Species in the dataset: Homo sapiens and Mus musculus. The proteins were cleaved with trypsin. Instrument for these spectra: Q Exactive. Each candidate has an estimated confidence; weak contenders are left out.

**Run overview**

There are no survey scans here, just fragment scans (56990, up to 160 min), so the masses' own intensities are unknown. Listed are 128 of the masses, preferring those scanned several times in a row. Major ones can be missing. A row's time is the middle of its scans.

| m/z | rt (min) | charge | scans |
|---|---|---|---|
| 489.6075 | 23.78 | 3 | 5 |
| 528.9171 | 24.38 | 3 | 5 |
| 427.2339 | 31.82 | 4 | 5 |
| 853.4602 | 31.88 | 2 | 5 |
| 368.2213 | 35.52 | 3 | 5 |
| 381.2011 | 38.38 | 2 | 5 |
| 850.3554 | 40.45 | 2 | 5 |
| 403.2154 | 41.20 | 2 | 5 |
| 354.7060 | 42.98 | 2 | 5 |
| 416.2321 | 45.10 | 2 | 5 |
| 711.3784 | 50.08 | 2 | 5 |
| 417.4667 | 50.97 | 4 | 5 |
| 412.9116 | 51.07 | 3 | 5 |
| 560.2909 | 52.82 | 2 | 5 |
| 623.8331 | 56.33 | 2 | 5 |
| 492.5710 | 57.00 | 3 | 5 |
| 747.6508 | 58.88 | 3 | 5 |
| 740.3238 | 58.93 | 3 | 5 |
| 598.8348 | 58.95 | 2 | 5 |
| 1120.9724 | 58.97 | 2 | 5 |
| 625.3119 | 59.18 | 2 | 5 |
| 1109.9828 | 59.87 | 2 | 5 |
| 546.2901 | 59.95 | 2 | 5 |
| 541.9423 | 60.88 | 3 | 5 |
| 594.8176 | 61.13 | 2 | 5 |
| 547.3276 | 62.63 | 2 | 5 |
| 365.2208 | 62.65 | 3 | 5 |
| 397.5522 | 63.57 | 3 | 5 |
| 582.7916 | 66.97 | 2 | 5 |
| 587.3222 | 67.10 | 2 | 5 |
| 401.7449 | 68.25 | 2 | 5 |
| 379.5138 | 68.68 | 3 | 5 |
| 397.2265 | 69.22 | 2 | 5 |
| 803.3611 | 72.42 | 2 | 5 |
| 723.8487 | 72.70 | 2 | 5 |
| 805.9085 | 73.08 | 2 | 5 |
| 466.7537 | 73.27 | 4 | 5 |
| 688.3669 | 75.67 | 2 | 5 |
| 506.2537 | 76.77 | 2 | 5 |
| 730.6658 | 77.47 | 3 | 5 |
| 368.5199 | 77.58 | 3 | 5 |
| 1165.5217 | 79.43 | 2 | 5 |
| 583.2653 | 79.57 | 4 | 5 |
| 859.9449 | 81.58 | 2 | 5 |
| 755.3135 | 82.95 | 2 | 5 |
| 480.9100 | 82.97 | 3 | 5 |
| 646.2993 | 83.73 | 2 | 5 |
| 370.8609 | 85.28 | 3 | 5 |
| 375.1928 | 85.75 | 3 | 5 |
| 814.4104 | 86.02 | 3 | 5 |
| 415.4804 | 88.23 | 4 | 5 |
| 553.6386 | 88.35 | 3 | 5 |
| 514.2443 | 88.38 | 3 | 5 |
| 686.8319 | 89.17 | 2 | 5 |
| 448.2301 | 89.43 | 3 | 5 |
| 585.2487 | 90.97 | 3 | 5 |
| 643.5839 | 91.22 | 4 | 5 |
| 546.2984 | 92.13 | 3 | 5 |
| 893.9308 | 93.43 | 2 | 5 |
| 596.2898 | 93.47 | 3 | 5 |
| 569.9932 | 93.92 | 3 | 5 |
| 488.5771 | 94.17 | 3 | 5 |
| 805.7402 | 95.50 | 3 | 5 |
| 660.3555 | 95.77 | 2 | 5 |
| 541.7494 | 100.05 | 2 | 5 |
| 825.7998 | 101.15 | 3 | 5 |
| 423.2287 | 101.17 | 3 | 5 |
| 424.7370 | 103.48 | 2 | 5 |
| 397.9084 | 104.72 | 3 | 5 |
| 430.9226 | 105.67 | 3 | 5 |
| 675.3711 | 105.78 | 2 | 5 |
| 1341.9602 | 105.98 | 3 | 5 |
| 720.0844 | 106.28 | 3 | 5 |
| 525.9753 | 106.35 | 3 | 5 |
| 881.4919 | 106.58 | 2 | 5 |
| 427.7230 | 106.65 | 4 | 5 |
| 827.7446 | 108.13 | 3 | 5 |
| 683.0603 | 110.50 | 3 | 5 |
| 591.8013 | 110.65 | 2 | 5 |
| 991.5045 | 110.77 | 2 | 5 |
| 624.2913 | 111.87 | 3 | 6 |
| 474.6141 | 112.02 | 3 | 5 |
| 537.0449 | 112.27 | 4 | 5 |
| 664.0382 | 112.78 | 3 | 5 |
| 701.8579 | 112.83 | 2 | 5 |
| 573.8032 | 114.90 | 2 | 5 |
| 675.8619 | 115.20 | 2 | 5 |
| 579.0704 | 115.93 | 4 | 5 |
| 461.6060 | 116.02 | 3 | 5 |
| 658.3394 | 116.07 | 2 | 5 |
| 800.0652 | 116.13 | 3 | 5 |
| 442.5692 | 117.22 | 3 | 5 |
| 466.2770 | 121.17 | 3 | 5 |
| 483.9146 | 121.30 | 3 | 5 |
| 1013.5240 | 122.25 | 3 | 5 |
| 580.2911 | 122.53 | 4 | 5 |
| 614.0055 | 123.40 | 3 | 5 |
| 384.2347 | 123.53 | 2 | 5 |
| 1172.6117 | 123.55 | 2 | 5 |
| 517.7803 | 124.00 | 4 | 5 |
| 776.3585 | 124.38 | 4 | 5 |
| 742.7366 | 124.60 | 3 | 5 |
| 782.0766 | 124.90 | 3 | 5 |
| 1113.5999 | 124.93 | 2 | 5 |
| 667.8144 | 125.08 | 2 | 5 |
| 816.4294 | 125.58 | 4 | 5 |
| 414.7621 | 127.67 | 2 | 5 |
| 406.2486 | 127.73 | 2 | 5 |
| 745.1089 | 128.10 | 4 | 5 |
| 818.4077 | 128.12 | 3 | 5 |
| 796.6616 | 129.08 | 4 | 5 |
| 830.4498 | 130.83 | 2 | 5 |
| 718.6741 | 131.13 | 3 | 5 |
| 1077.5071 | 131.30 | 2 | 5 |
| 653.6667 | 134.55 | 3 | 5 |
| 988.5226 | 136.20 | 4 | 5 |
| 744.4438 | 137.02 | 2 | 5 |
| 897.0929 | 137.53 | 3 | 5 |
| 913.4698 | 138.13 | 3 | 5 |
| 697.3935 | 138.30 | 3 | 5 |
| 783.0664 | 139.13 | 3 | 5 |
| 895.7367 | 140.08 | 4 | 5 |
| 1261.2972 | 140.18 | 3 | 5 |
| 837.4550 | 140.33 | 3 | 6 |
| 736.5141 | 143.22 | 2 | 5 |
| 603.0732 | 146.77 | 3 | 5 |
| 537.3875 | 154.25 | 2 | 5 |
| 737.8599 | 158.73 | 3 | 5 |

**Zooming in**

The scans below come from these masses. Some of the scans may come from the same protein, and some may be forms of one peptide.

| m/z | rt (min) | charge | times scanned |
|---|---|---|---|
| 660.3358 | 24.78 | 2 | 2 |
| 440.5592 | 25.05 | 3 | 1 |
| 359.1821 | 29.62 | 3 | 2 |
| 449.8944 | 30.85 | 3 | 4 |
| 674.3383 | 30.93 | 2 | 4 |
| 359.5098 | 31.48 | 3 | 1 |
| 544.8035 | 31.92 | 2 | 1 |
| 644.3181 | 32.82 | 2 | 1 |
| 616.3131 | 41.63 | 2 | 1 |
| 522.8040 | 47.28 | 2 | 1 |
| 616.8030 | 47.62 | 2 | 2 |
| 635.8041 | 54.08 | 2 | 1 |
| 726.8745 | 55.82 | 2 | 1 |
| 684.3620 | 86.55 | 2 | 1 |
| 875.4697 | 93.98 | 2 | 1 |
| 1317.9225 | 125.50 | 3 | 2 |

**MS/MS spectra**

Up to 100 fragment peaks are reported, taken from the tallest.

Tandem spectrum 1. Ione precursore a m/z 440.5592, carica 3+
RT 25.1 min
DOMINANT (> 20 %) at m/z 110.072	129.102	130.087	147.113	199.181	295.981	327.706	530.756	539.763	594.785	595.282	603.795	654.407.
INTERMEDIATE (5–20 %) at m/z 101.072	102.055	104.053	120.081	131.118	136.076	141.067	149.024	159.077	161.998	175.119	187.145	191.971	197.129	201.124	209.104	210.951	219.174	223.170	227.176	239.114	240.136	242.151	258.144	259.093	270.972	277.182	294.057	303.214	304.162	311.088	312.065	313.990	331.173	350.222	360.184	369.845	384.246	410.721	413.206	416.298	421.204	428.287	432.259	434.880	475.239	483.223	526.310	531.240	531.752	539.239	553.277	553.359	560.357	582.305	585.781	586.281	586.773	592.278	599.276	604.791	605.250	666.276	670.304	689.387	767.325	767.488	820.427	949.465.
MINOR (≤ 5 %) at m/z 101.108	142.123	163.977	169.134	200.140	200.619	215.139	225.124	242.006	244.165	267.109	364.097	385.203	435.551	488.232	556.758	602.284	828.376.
Peptide call: IQEEMEKERK
Probability: 0.99
Close rivals: none close
Protein: Unconventional myosin-VI (MYO6, Q9UM54)
Assigned peaks: 101.072 (imm. Q); 101.108 (imm. K); 102.055 (imm. E); 104.053 (imm. M); 129.102 (y1-18); 130.087 (y1-17); 147.113 (y1); 225.124 (b2-17); 242.151 (b2); 303.214 (y2); 410.721 (y6^2+); 432.259 (y3); 434.880 (precursor-17^3+); 475.239 (y7^2+); 530.756 (y8-18^2+); 531.240 (y8-17^2+); 539.763 (y8^2+); 560.357 (y4); 594.785 (y9-18^2+); 595.282 (y9-17^2+); 603.795 (y9^2+); 689.387 (y5); 820.427 (y6); 949.465 (y7)

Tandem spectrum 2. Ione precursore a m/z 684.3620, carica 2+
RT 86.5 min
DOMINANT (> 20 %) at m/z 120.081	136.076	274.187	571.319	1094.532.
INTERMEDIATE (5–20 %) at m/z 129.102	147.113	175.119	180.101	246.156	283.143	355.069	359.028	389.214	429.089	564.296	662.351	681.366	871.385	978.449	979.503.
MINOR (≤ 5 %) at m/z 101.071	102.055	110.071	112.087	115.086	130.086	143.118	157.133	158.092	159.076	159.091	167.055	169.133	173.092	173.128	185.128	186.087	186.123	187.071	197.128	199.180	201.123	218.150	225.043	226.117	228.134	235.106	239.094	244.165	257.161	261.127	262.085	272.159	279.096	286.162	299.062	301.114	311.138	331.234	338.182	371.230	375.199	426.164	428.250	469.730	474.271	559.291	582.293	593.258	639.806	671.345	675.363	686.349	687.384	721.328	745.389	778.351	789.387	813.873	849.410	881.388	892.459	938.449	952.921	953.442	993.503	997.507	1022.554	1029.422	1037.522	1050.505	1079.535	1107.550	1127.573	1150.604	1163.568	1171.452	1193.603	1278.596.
Peptide call: TAVVVGTITDDVR and a sodium ion in place of a proton (+21.982 Da), position not fixed by the fragments
Probability: 0.90
Close rivals: none close
Protein: Large ribosomal subunit protein eL18 (RPL18, Q07020)
Assigned peaks: 112.087 (imm. R-17); 158.092 (y1-17); 173.092 (b2); 175.119 (y1); 244.165 (a3); 257.161 (y2-17); 272.159 (b3); 274.187 (y2); 371.230 (b4); 389.214 (y3); 881.388 (y8-17); 979.503 (b10); 1079.535 (y10-17); 1094.532 (b11); 1193.603 (b12)

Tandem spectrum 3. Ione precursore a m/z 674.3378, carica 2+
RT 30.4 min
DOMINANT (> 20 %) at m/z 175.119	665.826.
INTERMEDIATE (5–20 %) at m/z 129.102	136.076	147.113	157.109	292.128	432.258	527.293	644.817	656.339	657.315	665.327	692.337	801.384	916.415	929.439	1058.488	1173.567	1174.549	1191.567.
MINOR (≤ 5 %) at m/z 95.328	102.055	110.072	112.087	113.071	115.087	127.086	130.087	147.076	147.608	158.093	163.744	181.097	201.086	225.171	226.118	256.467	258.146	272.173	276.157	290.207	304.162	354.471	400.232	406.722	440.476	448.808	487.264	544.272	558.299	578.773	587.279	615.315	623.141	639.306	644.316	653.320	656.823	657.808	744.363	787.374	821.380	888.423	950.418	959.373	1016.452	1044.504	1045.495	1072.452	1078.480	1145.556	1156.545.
Peptide call: RIQEEMEKER
Probability: 0.99
Close rivals: none close
Protein: Unconventional myosin-VI (MYO6, Q9UM54)
Assigned peaks: 102.055 (imm. E); 112.087 (imm. R-17); 157.109 (y1-18); 158.093 (y1-17); 175.119 (y1); 258.146 (int. EK); 304.162 (y2); 432.258 (y3); 527.293 (b4); 544.272 (y4-17); 578.773 (b9-17^2+); 587.279 (b9^2+); 639.306 (b5-17); 656.339 (b5); 665.327 (precursor-18^2+); 665.826 (precursor-17^2+); 692.337 (y5); 787.374 (b6); 821.380 (y6); 888.423 (a7); 916.415 (b7); 950.418 (y7); 1044.504 (b8); 1078.480 (y8); 1145.556 (a9); 1173.567 (b9); 1174.549 (y9-17); 1191.567 (y9)
Likely also present: YQEQGGEASPQR (2+), giving 292.128 (b2); 400.232 (y3); 487.264 (y4); 558.299 (y5); 744.363 (y7); 801.384 (y8); 929.439 (y9); 1058.488 (y10)

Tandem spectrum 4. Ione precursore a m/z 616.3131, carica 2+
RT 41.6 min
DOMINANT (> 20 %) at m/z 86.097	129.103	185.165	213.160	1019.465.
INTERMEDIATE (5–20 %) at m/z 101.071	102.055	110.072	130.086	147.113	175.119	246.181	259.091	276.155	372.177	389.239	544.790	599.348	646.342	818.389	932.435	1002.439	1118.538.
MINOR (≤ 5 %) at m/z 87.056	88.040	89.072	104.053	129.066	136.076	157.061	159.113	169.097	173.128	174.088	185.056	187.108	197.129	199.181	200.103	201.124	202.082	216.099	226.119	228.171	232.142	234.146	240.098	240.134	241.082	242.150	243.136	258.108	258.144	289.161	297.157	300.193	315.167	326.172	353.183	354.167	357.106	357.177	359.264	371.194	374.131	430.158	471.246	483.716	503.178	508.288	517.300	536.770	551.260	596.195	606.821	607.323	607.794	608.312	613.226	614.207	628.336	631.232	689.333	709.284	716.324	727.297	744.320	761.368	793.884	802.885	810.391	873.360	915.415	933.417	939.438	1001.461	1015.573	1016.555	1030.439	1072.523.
Peptide call: IVSNGDEQLEK
Probability: 0.99
Close rivals: none close
Protein: Rab GTPase-activating protein 1-like (RABGAP1L, Q5R372)
Assigned peaks: 86.097 (imm. L/I); 87.056 (imm. N); 88.040 (imm. D); 101.071 (imm. Q); 102.055 (imm. E); 129.103 (y1-18); 130.086 (y1-17); 147.113 (y1); 159.113 (int. VS-28); 169.097 (int. VS-18); 174.088 (int. SN-28); 185.165 (a2); 187.108 (int. VS); 202.082 (int. SN); 213.160 (b2); 240.098 (int. EQ-18); 242.150 (int. QL); 243.136 (int. LE); 258.108 (int. EQ); 258.144 (y2-18); 276.155 (y2); 300.193 (b3); 353.183 (int. EQL-18); 371.194 (int. EQL); 374.131 (int. SNGD); 389.239 (y3); 430.158 (int. GDEQ); 517.300 (y4); 551.260 (y10-17^2+); 607.794 (precursor-17^2+); 628.336 (y5-18); 646.342 (y5); 761.368 (y6); 818.389 (y7); 915.415 (y8-17); 932.435 (y8); 939.438 (b9-17); 1001.461 (y9-18); 1002.439 (y9-17); 1019.465 (y9); 1118.538 (y10)

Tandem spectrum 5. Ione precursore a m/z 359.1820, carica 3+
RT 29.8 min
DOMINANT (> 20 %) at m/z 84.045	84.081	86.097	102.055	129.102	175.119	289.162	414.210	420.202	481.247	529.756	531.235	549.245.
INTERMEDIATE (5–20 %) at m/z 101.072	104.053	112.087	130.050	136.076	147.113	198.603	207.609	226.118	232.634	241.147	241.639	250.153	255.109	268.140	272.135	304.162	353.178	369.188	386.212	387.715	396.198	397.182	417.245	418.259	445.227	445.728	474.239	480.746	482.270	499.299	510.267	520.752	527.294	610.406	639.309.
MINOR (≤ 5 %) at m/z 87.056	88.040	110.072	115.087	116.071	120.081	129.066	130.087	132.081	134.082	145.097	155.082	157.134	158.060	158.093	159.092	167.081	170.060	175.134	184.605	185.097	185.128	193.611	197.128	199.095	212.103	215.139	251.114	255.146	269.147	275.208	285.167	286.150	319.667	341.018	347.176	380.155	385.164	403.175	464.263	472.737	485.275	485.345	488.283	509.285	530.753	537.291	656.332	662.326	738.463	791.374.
Peptide call: QREIEMNR
Probability: 0.99
Close rivals: none close
Protein: Unconventional myosin-VI (MYO6, Q9UM54)
Assigned peaks: 84.045 (imm. E-18); 86.097 (imm. L/I); 87.056 (imm. N); 101.072 (a1); 102.055 (imm. E); 104.053 (imm. M); 112.087 (imm. R-17); 134.082 (b2-18^2+); 158.093 (y1-17); 175.119 (y1); 198.603 (b3-18^2+); 199.095 (b3-17^2+); 207.609 (b3^2+); 255.146 (b4-18^2+); 268.140 (b2-17); 272.135 (y2-17); 285.167 (b2); 286.150 (int. RE); 289.162 (y2); 319.667 (b5-18^2+); 353.178 (precursor-18^3+); 386.212 (a3); 396.198 (b3-18); 397.182 (b3-17); 403.175 (y3-17); 414.210 (b3); 420.202 (y3); 474.239 (y7^2+); 499.299 (a4); 509.285 (b4-18); 510.267 (b4-17); 527.294 (b4); 531.235 (y4-18); 549.245 (y4); 639.309 (b5-17); 656.332 (b5); 662.326 (y5); 791.374 (y6)

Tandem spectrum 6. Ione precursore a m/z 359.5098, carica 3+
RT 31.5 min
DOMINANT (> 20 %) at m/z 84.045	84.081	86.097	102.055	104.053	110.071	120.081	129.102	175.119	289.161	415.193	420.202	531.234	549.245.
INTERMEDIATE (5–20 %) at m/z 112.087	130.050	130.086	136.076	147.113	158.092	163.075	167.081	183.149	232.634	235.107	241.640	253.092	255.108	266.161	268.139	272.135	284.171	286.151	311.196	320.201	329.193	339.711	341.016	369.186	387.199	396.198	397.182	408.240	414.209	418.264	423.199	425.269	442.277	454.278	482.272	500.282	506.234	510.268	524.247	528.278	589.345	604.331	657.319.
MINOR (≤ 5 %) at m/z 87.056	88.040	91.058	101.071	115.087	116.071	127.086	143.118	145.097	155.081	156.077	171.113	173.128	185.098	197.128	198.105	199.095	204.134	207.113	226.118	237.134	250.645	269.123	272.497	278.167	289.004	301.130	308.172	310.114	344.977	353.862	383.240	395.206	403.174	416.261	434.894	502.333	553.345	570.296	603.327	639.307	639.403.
Compared with scan 5, this peptide measures about 0.98 Da heavier. Shared peaks include scan 5's y1, y2, y3 and y4. Shifted by that mass: scan 5's b2 to 286.151, b3 to 415.193, b4 to 528.278, b5 to 657.319.
Peptide call: Q[+0.9840]REIEMNR
Probability: 0.98
Close rivals: none close
Protein: Unconventional myosin-VI (MYO6, Q9UM54)
Assigned peaks: 84.045 (imm. E-18); 86.097 (imm. L/I); 87.056 (imm. N); 102.055 (a1); 104.053 (imm. M); 112.087 (imm. R-17); 158.092 (y1-17); 175.119 (y1); 199.095 (b3-18^2+); 268.139 (b2-18); 269.123 (b2-17); 272.135 (y2-17); 286.151 (b2); 289.161 (y2); 387.199 (a3); 397.182 (b3-18); 403.174 (y3-17); 415.193 (b3); 420.202 (y3); 500.282 (a4); 510.268 (b4-18); 528.278 (b4); 531.234 (y4-18); 549.245 (y4); 639.307 (b5-18); 657.319 (b5)

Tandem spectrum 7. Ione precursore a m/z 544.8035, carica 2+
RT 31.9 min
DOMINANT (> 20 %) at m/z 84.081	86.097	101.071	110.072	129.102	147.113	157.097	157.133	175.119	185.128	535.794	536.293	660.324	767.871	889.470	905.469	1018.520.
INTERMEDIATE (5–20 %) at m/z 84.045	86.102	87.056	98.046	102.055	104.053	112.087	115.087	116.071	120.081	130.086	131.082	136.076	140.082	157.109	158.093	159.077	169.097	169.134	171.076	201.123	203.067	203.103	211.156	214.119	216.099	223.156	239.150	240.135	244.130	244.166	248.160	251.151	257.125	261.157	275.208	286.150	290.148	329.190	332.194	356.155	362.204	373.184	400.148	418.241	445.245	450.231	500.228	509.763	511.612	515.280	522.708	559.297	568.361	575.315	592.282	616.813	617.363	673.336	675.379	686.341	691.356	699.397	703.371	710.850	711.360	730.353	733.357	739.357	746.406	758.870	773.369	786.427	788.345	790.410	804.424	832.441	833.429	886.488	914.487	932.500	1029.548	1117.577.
Peptide call: RVAAVAMSQR
Probability: 0.99
Close rivals: none close
Protein: Probable ATP-dependent RNA helicase DHX37 (DHX37, Q8IY37)
Assigned peaks: 84.045 (imm. Q-17); 101.071 (imm. Q); 104.053 (imm. M); 112.087 (imm. R-17); 157.109 (y1-18); 158.093 (y1-17); 175.119 (y1); 239.150 (b2-17); 286.150 (y2-17); 373.184 (y3-17); 535.794 (precursor-18^2+); 536.293 (precursor-17^2+); 568.361 (b6); 592.282 (y5); 691.356 (y6); 699.397 (b7); 786.427 (b8); 833.429 (y8); 886.488 (a9); 914.487 (b9); 932.500 (y9)

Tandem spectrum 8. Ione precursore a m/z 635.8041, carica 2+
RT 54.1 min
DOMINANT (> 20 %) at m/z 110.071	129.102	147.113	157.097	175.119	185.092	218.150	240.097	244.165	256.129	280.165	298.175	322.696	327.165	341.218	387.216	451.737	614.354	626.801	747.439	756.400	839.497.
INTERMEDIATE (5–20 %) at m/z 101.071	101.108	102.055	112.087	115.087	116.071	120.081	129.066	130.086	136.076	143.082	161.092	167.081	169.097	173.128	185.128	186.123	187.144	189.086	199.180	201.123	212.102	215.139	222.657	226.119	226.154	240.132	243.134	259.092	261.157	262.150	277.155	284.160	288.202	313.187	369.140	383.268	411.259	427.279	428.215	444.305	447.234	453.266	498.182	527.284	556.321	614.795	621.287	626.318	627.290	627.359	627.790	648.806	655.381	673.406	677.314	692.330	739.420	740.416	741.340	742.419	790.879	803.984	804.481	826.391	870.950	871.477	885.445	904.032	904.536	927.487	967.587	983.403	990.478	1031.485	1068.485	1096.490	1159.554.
Peptide call: [-17.0265]-QQEEEAERLR
Probability: 0.99
Close rivals: none close
Protein: Unconventional myosin-VI (MYO6, Q9UM54)
Assigned peaks: 101.071 (imm. Q); 102.055 (imm. E); 112.087 (imm. R-17); 175.119 (y1); 212.102 (a2); 240.097 (b2); 288.202 (y2); 322.696 (y5^2+); 369.140 (b3); 387.216 (y6^2+); 427.279 (y3-17); 444.305 (y3); 451.737 (y7^2+); 498.182 (b4); 556.321 (y4-17); 626.801 (precursor-18^2+); 627.290 (precursor-17^2+); 627.359 (y5-17); 627.790 (precursor-17^2+ iso1); 756.400 (y6-17); 885.445 (y7-17); 983.403 (b8); 1096.490 (b9)

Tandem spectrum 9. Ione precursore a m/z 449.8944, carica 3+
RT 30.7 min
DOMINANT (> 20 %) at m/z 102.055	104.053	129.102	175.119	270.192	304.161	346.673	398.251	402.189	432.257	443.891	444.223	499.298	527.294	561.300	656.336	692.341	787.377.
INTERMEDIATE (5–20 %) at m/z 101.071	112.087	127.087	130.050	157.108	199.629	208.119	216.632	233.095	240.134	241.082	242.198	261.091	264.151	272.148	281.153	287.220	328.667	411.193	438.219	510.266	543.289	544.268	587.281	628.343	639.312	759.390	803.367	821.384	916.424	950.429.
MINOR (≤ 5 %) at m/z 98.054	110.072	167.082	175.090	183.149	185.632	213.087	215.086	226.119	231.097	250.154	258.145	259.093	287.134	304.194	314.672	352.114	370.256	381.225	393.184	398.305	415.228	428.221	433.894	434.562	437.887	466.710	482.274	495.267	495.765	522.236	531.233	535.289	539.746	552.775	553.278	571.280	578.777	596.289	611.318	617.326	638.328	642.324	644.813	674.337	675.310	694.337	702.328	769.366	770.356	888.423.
The same neutral mass as scan 3, at another charge and at about the same time. Shared peaks include scan 3's b7, b9^2+, y1, y2, y3, y5, y6 and y7.
Peptide call: RIQEEMEKER
Probability: 0.99
Close rivals: none close
Protein: Unconventional myosin-VI (MYO6, Q9UM54)
Assigned peaks: 101.071 (imm. Q); 102.055 (imm. E); 104.053 (imm. M); 112.087 (imm. R-17); 127.087 (b2-17^2+); 157.108 (y1-18); 175.119 (y1); 199.629 (b3^2+); 208.119 (y3-17^2+); 216.632 (y3^2+); 231.097 (int. EE-28); 233.095 (int. EM-28); 240.134 (int. EK-18); 241.082 (int. EE-18); 242.198 (a2); 258.145 (int. EK); 259.093 (int. EE); 261.091 (int. EM); 264.151 (b4^2+); 270.192 (b2); 272.148 (y4-18^2+); 281.153 (y4^2+); 287.134 (y2-17); 304.161 (y2); 346.673 (y5^2+); 370.256 (a3); 381.225 (b3-17); 398.251 (b3); 402.189 (y6-18^2+); 411.193 (y6^2+); 415.228 (y3-17); 432.257 (y3); 443.891 (precursor-18^3+); 444.223 (precursor-17^3+); 466.710 (y7-18^2+); 499.298 (a4); 510.266 (b4-17); 527.294 (b4); 531.233 (y8-17^2+); 539.746 (y8^2+); 543.289 (y4-18); 544.268 (y4-17); 561.300 (y4); 587.281 (b9^2+); 596.289 (y9^2+); 628.343 (a5); 638.328 (b5-18); 639.312 (b5-17); 656.336 (b5); 674.337 (precursor^2+); 675.310 (y5-17); 692.341 (y5); 769.366 (b6-18); 770.356 (b6-17); 787.377 (b6); 803.367 (y6-18); 821.384 (y6); 888.423 (a7); 916.424 (b7); 950.429 (y7)

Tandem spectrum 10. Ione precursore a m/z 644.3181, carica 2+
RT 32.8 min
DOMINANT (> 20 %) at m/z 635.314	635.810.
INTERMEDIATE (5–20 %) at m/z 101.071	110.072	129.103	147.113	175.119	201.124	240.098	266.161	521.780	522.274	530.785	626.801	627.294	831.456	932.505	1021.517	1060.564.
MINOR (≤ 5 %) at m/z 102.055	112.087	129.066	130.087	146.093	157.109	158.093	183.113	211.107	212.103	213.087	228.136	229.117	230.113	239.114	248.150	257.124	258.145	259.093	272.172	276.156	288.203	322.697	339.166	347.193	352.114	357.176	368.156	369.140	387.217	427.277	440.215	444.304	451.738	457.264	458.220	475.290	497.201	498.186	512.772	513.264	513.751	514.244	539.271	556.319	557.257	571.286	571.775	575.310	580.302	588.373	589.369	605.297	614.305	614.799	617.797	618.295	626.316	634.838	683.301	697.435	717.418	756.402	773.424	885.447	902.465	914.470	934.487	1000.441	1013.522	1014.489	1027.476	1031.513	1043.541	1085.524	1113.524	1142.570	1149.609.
Compared with scan 8, this peptide measures about 17.03 Da heavier. Recurring here: that scan's y1, y2, y3, y5^2+, y6^2+ and y7^2+. Moved by the same mass: that scan's b2 to 257.124, b8 to 1000.441, b9 to 1113.524.
Peptide call: QQEEEAERLR
Probability: 0.99
Close rivals: none close
Protein: Unconventional myosin-VI (MYO6, Q9UM54)
Assigned peaks: 101.071 (a1); 102.055 (imm. E); 112.087 (imm. R-17); 157.109 (y1-18); 158.093 (y1-17); 175.119 (y1); 239.114 (b2-18); 240.098 (b2-17); 257.124 (b2); 259.093 (int. EE); 288.203 (y2); 322.697 (y5^2+); 368.156 (b3-18); 369.140 (b3-17); 387.217 (y6^2+); 427.277 (y3-17); 444.304 (y3); 451.738 (y7^2+); 497.201 (b4-18); 498.186 (b4-17); 556.319 (y4-17); 557.257 (b9^2+); 571.286 (y9-18^2+); 571.775 (y9-17^2+); 635.314 (precursor-18^2+); 635.810 (precursor-17^2+); 756.402 (y6-17); 773.424 (y6); 885.447 (y7-17); 902.465 (y7); 1000.441 (b8); 1014.489 (y8-17); 1031.513 (y8); 1085.524 (a9); 1113.524 (b9)
Likely also present: HKSETDTSLIR (2+), giving 266.161 (b2); 589.369 (y5); 934.487 (y8); 1021.517 (y9); 1149.609 (y10)

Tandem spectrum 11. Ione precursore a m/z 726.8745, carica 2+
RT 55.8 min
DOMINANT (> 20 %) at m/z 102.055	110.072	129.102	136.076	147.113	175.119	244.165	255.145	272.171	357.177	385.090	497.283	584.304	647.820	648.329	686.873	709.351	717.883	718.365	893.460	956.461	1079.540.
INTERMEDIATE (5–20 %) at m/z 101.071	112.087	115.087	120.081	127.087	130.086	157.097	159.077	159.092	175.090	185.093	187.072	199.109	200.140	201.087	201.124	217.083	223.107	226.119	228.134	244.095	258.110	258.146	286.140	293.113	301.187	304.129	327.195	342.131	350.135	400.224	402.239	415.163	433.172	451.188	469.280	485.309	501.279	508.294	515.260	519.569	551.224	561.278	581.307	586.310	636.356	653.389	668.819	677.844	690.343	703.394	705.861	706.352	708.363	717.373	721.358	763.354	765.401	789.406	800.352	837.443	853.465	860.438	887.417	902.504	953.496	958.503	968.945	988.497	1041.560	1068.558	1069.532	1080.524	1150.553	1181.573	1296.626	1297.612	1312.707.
Peptide call: VGEAWQERPGAPR
Probability: 0.99
Close rivals: none close
Protein: Zinc finger protein 185 (ZNF185, O15231)
Assigned peaks: 101.071 (imm. Q); 102.055 (imm. E); 112.087 (imm. R-17); 129.102 (a2); 157.097 (b2); 159.092 (imm. W); 175.119 (y1); 226.119 (int. PGA); 255.145 (y2-17); 258.110 (int. GEA); 258.146 (a3); 272.171 (y2); 286.140 (b3); 327.195 (y6^2+); 357.177 (b4); 400.224 (y4); 497.283 (y5); 584.304 (y10^2+); 636.356 (y6-17); 653.389 (y6); 668.819 (y12-17^2+); 718.365 (precursor-17^2+); 765.401 (y7-17); 800.352 (b7); 893.460 (y8-17); 956.461 (b8); 1079.540 (y9-17); 1181.573 (b11); 1296.626 (y11)

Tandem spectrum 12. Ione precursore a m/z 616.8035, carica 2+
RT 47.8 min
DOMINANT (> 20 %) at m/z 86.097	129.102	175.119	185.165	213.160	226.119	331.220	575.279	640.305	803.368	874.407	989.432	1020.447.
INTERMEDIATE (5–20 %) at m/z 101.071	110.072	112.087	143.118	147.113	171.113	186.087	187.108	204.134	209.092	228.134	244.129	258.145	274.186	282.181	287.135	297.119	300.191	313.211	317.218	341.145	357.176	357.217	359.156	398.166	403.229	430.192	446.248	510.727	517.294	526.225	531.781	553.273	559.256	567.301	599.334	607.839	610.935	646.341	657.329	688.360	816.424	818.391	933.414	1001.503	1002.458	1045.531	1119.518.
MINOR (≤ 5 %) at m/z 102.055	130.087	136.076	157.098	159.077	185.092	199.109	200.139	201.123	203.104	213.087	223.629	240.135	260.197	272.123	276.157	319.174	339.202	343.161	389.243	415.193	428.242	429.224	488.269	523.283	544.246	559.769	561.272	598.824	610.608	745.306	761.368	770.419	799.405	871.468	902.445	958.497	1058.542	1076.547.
Compared with scan 4, the neutral mass is about 0.98 Da heavier. Recurring here: that scan's b3, y1, y2, y3, y4, y5, y6 and y7. Moved by the same mass: scan 4's y8 to 933.414, y9 to 1020.447, y10 to 1119.518.
Peptide call: IVSN[+0.9840]GDEQLEK
Probability: 0.99
Close rivals: none close
Protein: Rab GTPase-activating protein 1-like (RABGAP1L, Q5R372)
Assigned peaks: 86.097 (imm. L/I); 101.071 (imm. Q); 102.055 (imm. E); 129.102 (y1-18); 130.087 (y1-17); 147.113 (y1); 185.165 (a2); 213.160 (b2); 258.145 (y2-18); 276.157 (y2); 282.181 (b3-18); 300.191 (b3); 359.156 (int. VSN[+0.9840]G); 389.243 (y3); 510.727 (y9^2+); 517.294 (y4); 646.341 (y5); 761.368 (y6); 818.391 (y7); 933.414 (y8); 1020.447 (y9); 1119.518 (y10)

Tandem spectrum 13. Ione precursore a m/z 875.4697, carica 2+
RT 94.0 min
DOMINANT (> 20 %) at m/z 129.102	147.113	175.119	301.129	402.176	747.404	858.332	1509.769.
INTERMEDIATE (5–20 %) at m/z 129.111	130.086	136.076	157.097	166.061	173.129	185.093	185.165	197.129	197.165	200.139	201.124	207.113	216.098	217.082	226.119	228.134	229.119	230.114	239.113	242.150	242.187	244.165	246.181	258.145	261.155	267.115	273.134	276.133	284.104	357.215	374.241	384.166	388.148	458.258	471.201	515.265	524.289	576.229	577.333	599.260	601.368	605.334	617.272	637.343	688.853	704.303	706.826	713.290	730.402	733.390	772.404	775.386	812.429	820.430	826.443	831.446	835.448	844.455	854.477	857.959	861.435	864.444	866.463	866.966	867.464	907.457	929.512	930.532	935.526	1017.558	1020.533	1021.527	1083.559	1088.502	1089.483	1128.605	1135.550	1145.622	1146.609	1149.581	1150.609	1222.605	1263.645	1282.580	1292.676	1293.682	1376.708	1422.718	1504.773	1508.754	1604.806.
Peptide call: KISEFQSSIENLQVK
Probability: 0.99
Close rivals: none close
Protein: Guanine nucleotide exchange factor VAV2 (VAV2, P52735)
Assigned peaks: 129.102 (y1-18); 130.086 (y1-17); 147.113 (y1); 242.187 (b2); 246.181 (y2); 357.215 (y3-17); 374.241 (y3); 458.258 (b4); 577.333 (a5); 601.368 (y5); 605.334 (b5); 688.853 (b12^2+); 730.402 (y6); 733.390 (b6); 820.430 (b7); 866.463 (precursor-18^2+); 866.966 (precursor-17^2+); 867.464 (precursor-17^2+ iso1); 907.457 (b8); 930.532 (y8); 1017.558 (y9); 1020.533 (b9); 1021.527 (b9 iso1); 1128.605 (y10-17); 1145.622 (y10); 1149.581 (b10); 1263.645 (b11); 1292.676 (y11); 1293.682 (y11 iso1); 1376.708 (b12); 1504.773 (b13); 1508.754 (y13); 1509.769 (y13 iso1); 1604.806 (y14-17)

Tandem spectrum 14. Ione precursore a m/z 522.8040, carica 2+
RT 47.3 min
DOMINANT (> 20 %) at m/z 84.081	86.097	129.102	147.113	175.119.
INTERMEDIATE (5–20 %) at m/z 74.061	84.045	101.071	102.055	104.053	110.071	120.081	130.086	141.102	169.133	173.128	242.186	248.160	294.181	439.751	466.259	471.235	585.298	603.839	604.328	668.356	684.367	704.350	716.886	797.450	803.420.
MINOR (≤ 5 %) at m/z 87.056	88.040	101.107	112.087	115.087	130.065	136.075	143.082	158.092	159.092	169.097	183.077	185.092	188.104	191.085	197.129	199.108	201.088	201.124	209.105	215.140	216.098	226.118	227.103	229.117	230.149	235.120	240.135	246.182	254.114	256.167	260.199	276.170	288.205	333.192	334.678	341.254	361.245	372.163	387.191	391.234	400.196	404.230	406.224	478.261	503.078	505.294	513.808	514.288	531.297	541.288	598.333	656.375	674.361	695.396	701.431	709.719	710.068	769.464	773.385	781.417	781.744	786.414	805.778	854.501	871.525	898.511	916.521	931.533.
Peptide call: LKVYHAWK
Probability: 0.99
Close rivals: none close
Protein: Unconventional myosin-VI (MYO6, Q9UM54)
Assigned peaks: 84.081 (imm. K-17); 86.097 (imm. L/I); 101.107 (imm. K); 110.071 (imm. H); 129.102 (y1-18); 130.086 (y1-17); 136.075 (imm. Y); 147.113 (y1); 159.092 (imm. W); 242.186 (b2); 333.192 (y2); 341.254 (b3); 372.163 (int. YHA); 391.234 (int. KVY); 400.196 (int. VYH); 404.230 (y3); 466.259 (y7^2+); 471.235 (int. VYHA); 514.288 (precursor-17^2+); 541.288 (y4); 704.350 (y5); 803.420 (y6)

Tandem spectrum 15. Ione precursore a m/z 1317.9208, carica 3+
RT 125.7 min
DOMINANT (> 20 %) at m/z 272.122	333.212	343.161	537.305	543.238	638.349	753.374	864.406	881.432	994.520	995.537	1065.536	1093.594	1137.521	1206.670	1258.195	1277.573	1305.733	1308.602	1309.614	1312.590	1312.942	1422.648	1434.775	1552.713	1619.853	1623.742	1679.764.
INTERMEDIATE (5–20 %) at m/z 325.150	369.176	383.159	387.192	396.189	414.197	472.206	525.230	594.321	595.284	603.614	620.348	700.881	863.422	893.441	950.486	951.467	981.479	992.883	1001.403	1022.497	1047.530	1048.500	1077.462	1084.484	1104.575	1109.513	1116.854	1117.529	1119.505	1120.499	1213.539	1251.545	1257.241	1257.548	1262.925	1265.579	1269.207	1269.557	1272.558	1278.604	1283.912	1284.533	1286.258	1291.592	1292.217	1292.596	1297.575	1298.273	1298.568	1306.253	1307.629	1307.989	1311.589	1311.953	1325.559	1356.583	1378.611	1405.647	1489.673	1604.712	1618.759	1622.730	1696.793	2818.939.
Peptide call: unknown

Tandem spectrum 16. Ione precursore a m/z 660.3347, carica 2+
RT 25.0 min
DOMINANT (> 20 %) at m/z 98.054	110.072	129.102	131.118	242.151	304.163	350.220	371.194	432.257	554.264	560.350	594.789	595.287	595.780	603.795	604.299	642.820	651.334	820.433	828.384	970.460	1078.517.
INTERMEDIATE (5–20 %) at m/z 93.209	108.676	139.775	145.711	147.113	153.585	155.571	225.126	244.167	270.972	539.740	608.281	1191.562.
Same neutral mass as scan 1, at another charge and at about the same time. The peaks in common include that scan's b2, y1, y3, y4, y6 and y9^2+.
Peptide call: IQEEMEKERK
Probability: 0.99
Close rivals: none close
Protein: Unconventional myosin-VI (MYO6, Q9UM54)
Assigned peaks: 129.102 (y1-18); 147.113 (y1); 225.126 (b2-17); 242.151 (b2); 371.194 (b3); 432.257 (y3); 560.350 (y4); 594.789 (y9-18^2+); 595.287 (y9-17^2+); 603.795 (y9^2+); 604.299 (y9^2+ iso1); 651.334 (precursor-18^2+); 820.433 (y6); 1078.517 (y8)

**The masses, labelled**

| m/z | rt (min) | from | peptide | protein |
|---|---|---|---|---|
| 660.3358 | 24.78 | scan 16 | IQEEMEKERK | MYO6 |
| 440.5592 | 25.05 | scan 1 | IQEEMEKERK | MYO6 |
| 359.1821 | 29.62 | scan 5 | QREIEMNR | MYO6 |
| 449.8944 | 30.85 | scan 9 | RIQEEMEKER | MYO6 |
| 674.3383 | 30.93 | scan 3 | RIQEEMEKER | MYO6 |
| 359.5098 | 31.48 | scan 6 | Q[+0.9840]REIEMNR | MYO6 |
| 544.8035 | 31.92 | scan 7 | RVAAVAMSQR | DHX37 |
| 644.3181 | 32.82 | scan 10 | QQEEEAERLR | MYO6 |
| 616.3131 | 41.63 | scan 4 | IVSNGDEQLEK | RABGAP1L |
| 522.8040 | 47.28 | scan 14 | LKVYHAWK | MYO6 |
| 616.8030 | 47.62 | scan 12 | IVSN[+0.9840]GDEQLEK | RABGAP1L |
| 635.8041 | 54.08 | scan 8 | [-17.0265]-QQEEEAERLR | MYO6 |
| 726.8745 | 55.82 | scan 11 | VGEAWQERPGAPR | ZNF185 |
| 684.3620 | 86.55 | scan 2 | TAVVVGTITDDVR, carrying a sodium ion in place of a proton (+21.982 Da) at an undetermined site | RPL18 |
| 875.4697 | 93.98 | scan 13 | KISEFQSSIENLQVK | VAV2 |
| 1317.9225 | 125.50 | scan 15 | unknown | - |

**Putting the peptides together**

- Scans 1, 3, 5, 6, 8, 9, 10, 14 and 16: 5 peptides of Unconventional myosin-VI (MYO6, Q9UM54). These scans cover residues 918-938, 1118-1125 and 1168-1175 of its 1294 residues.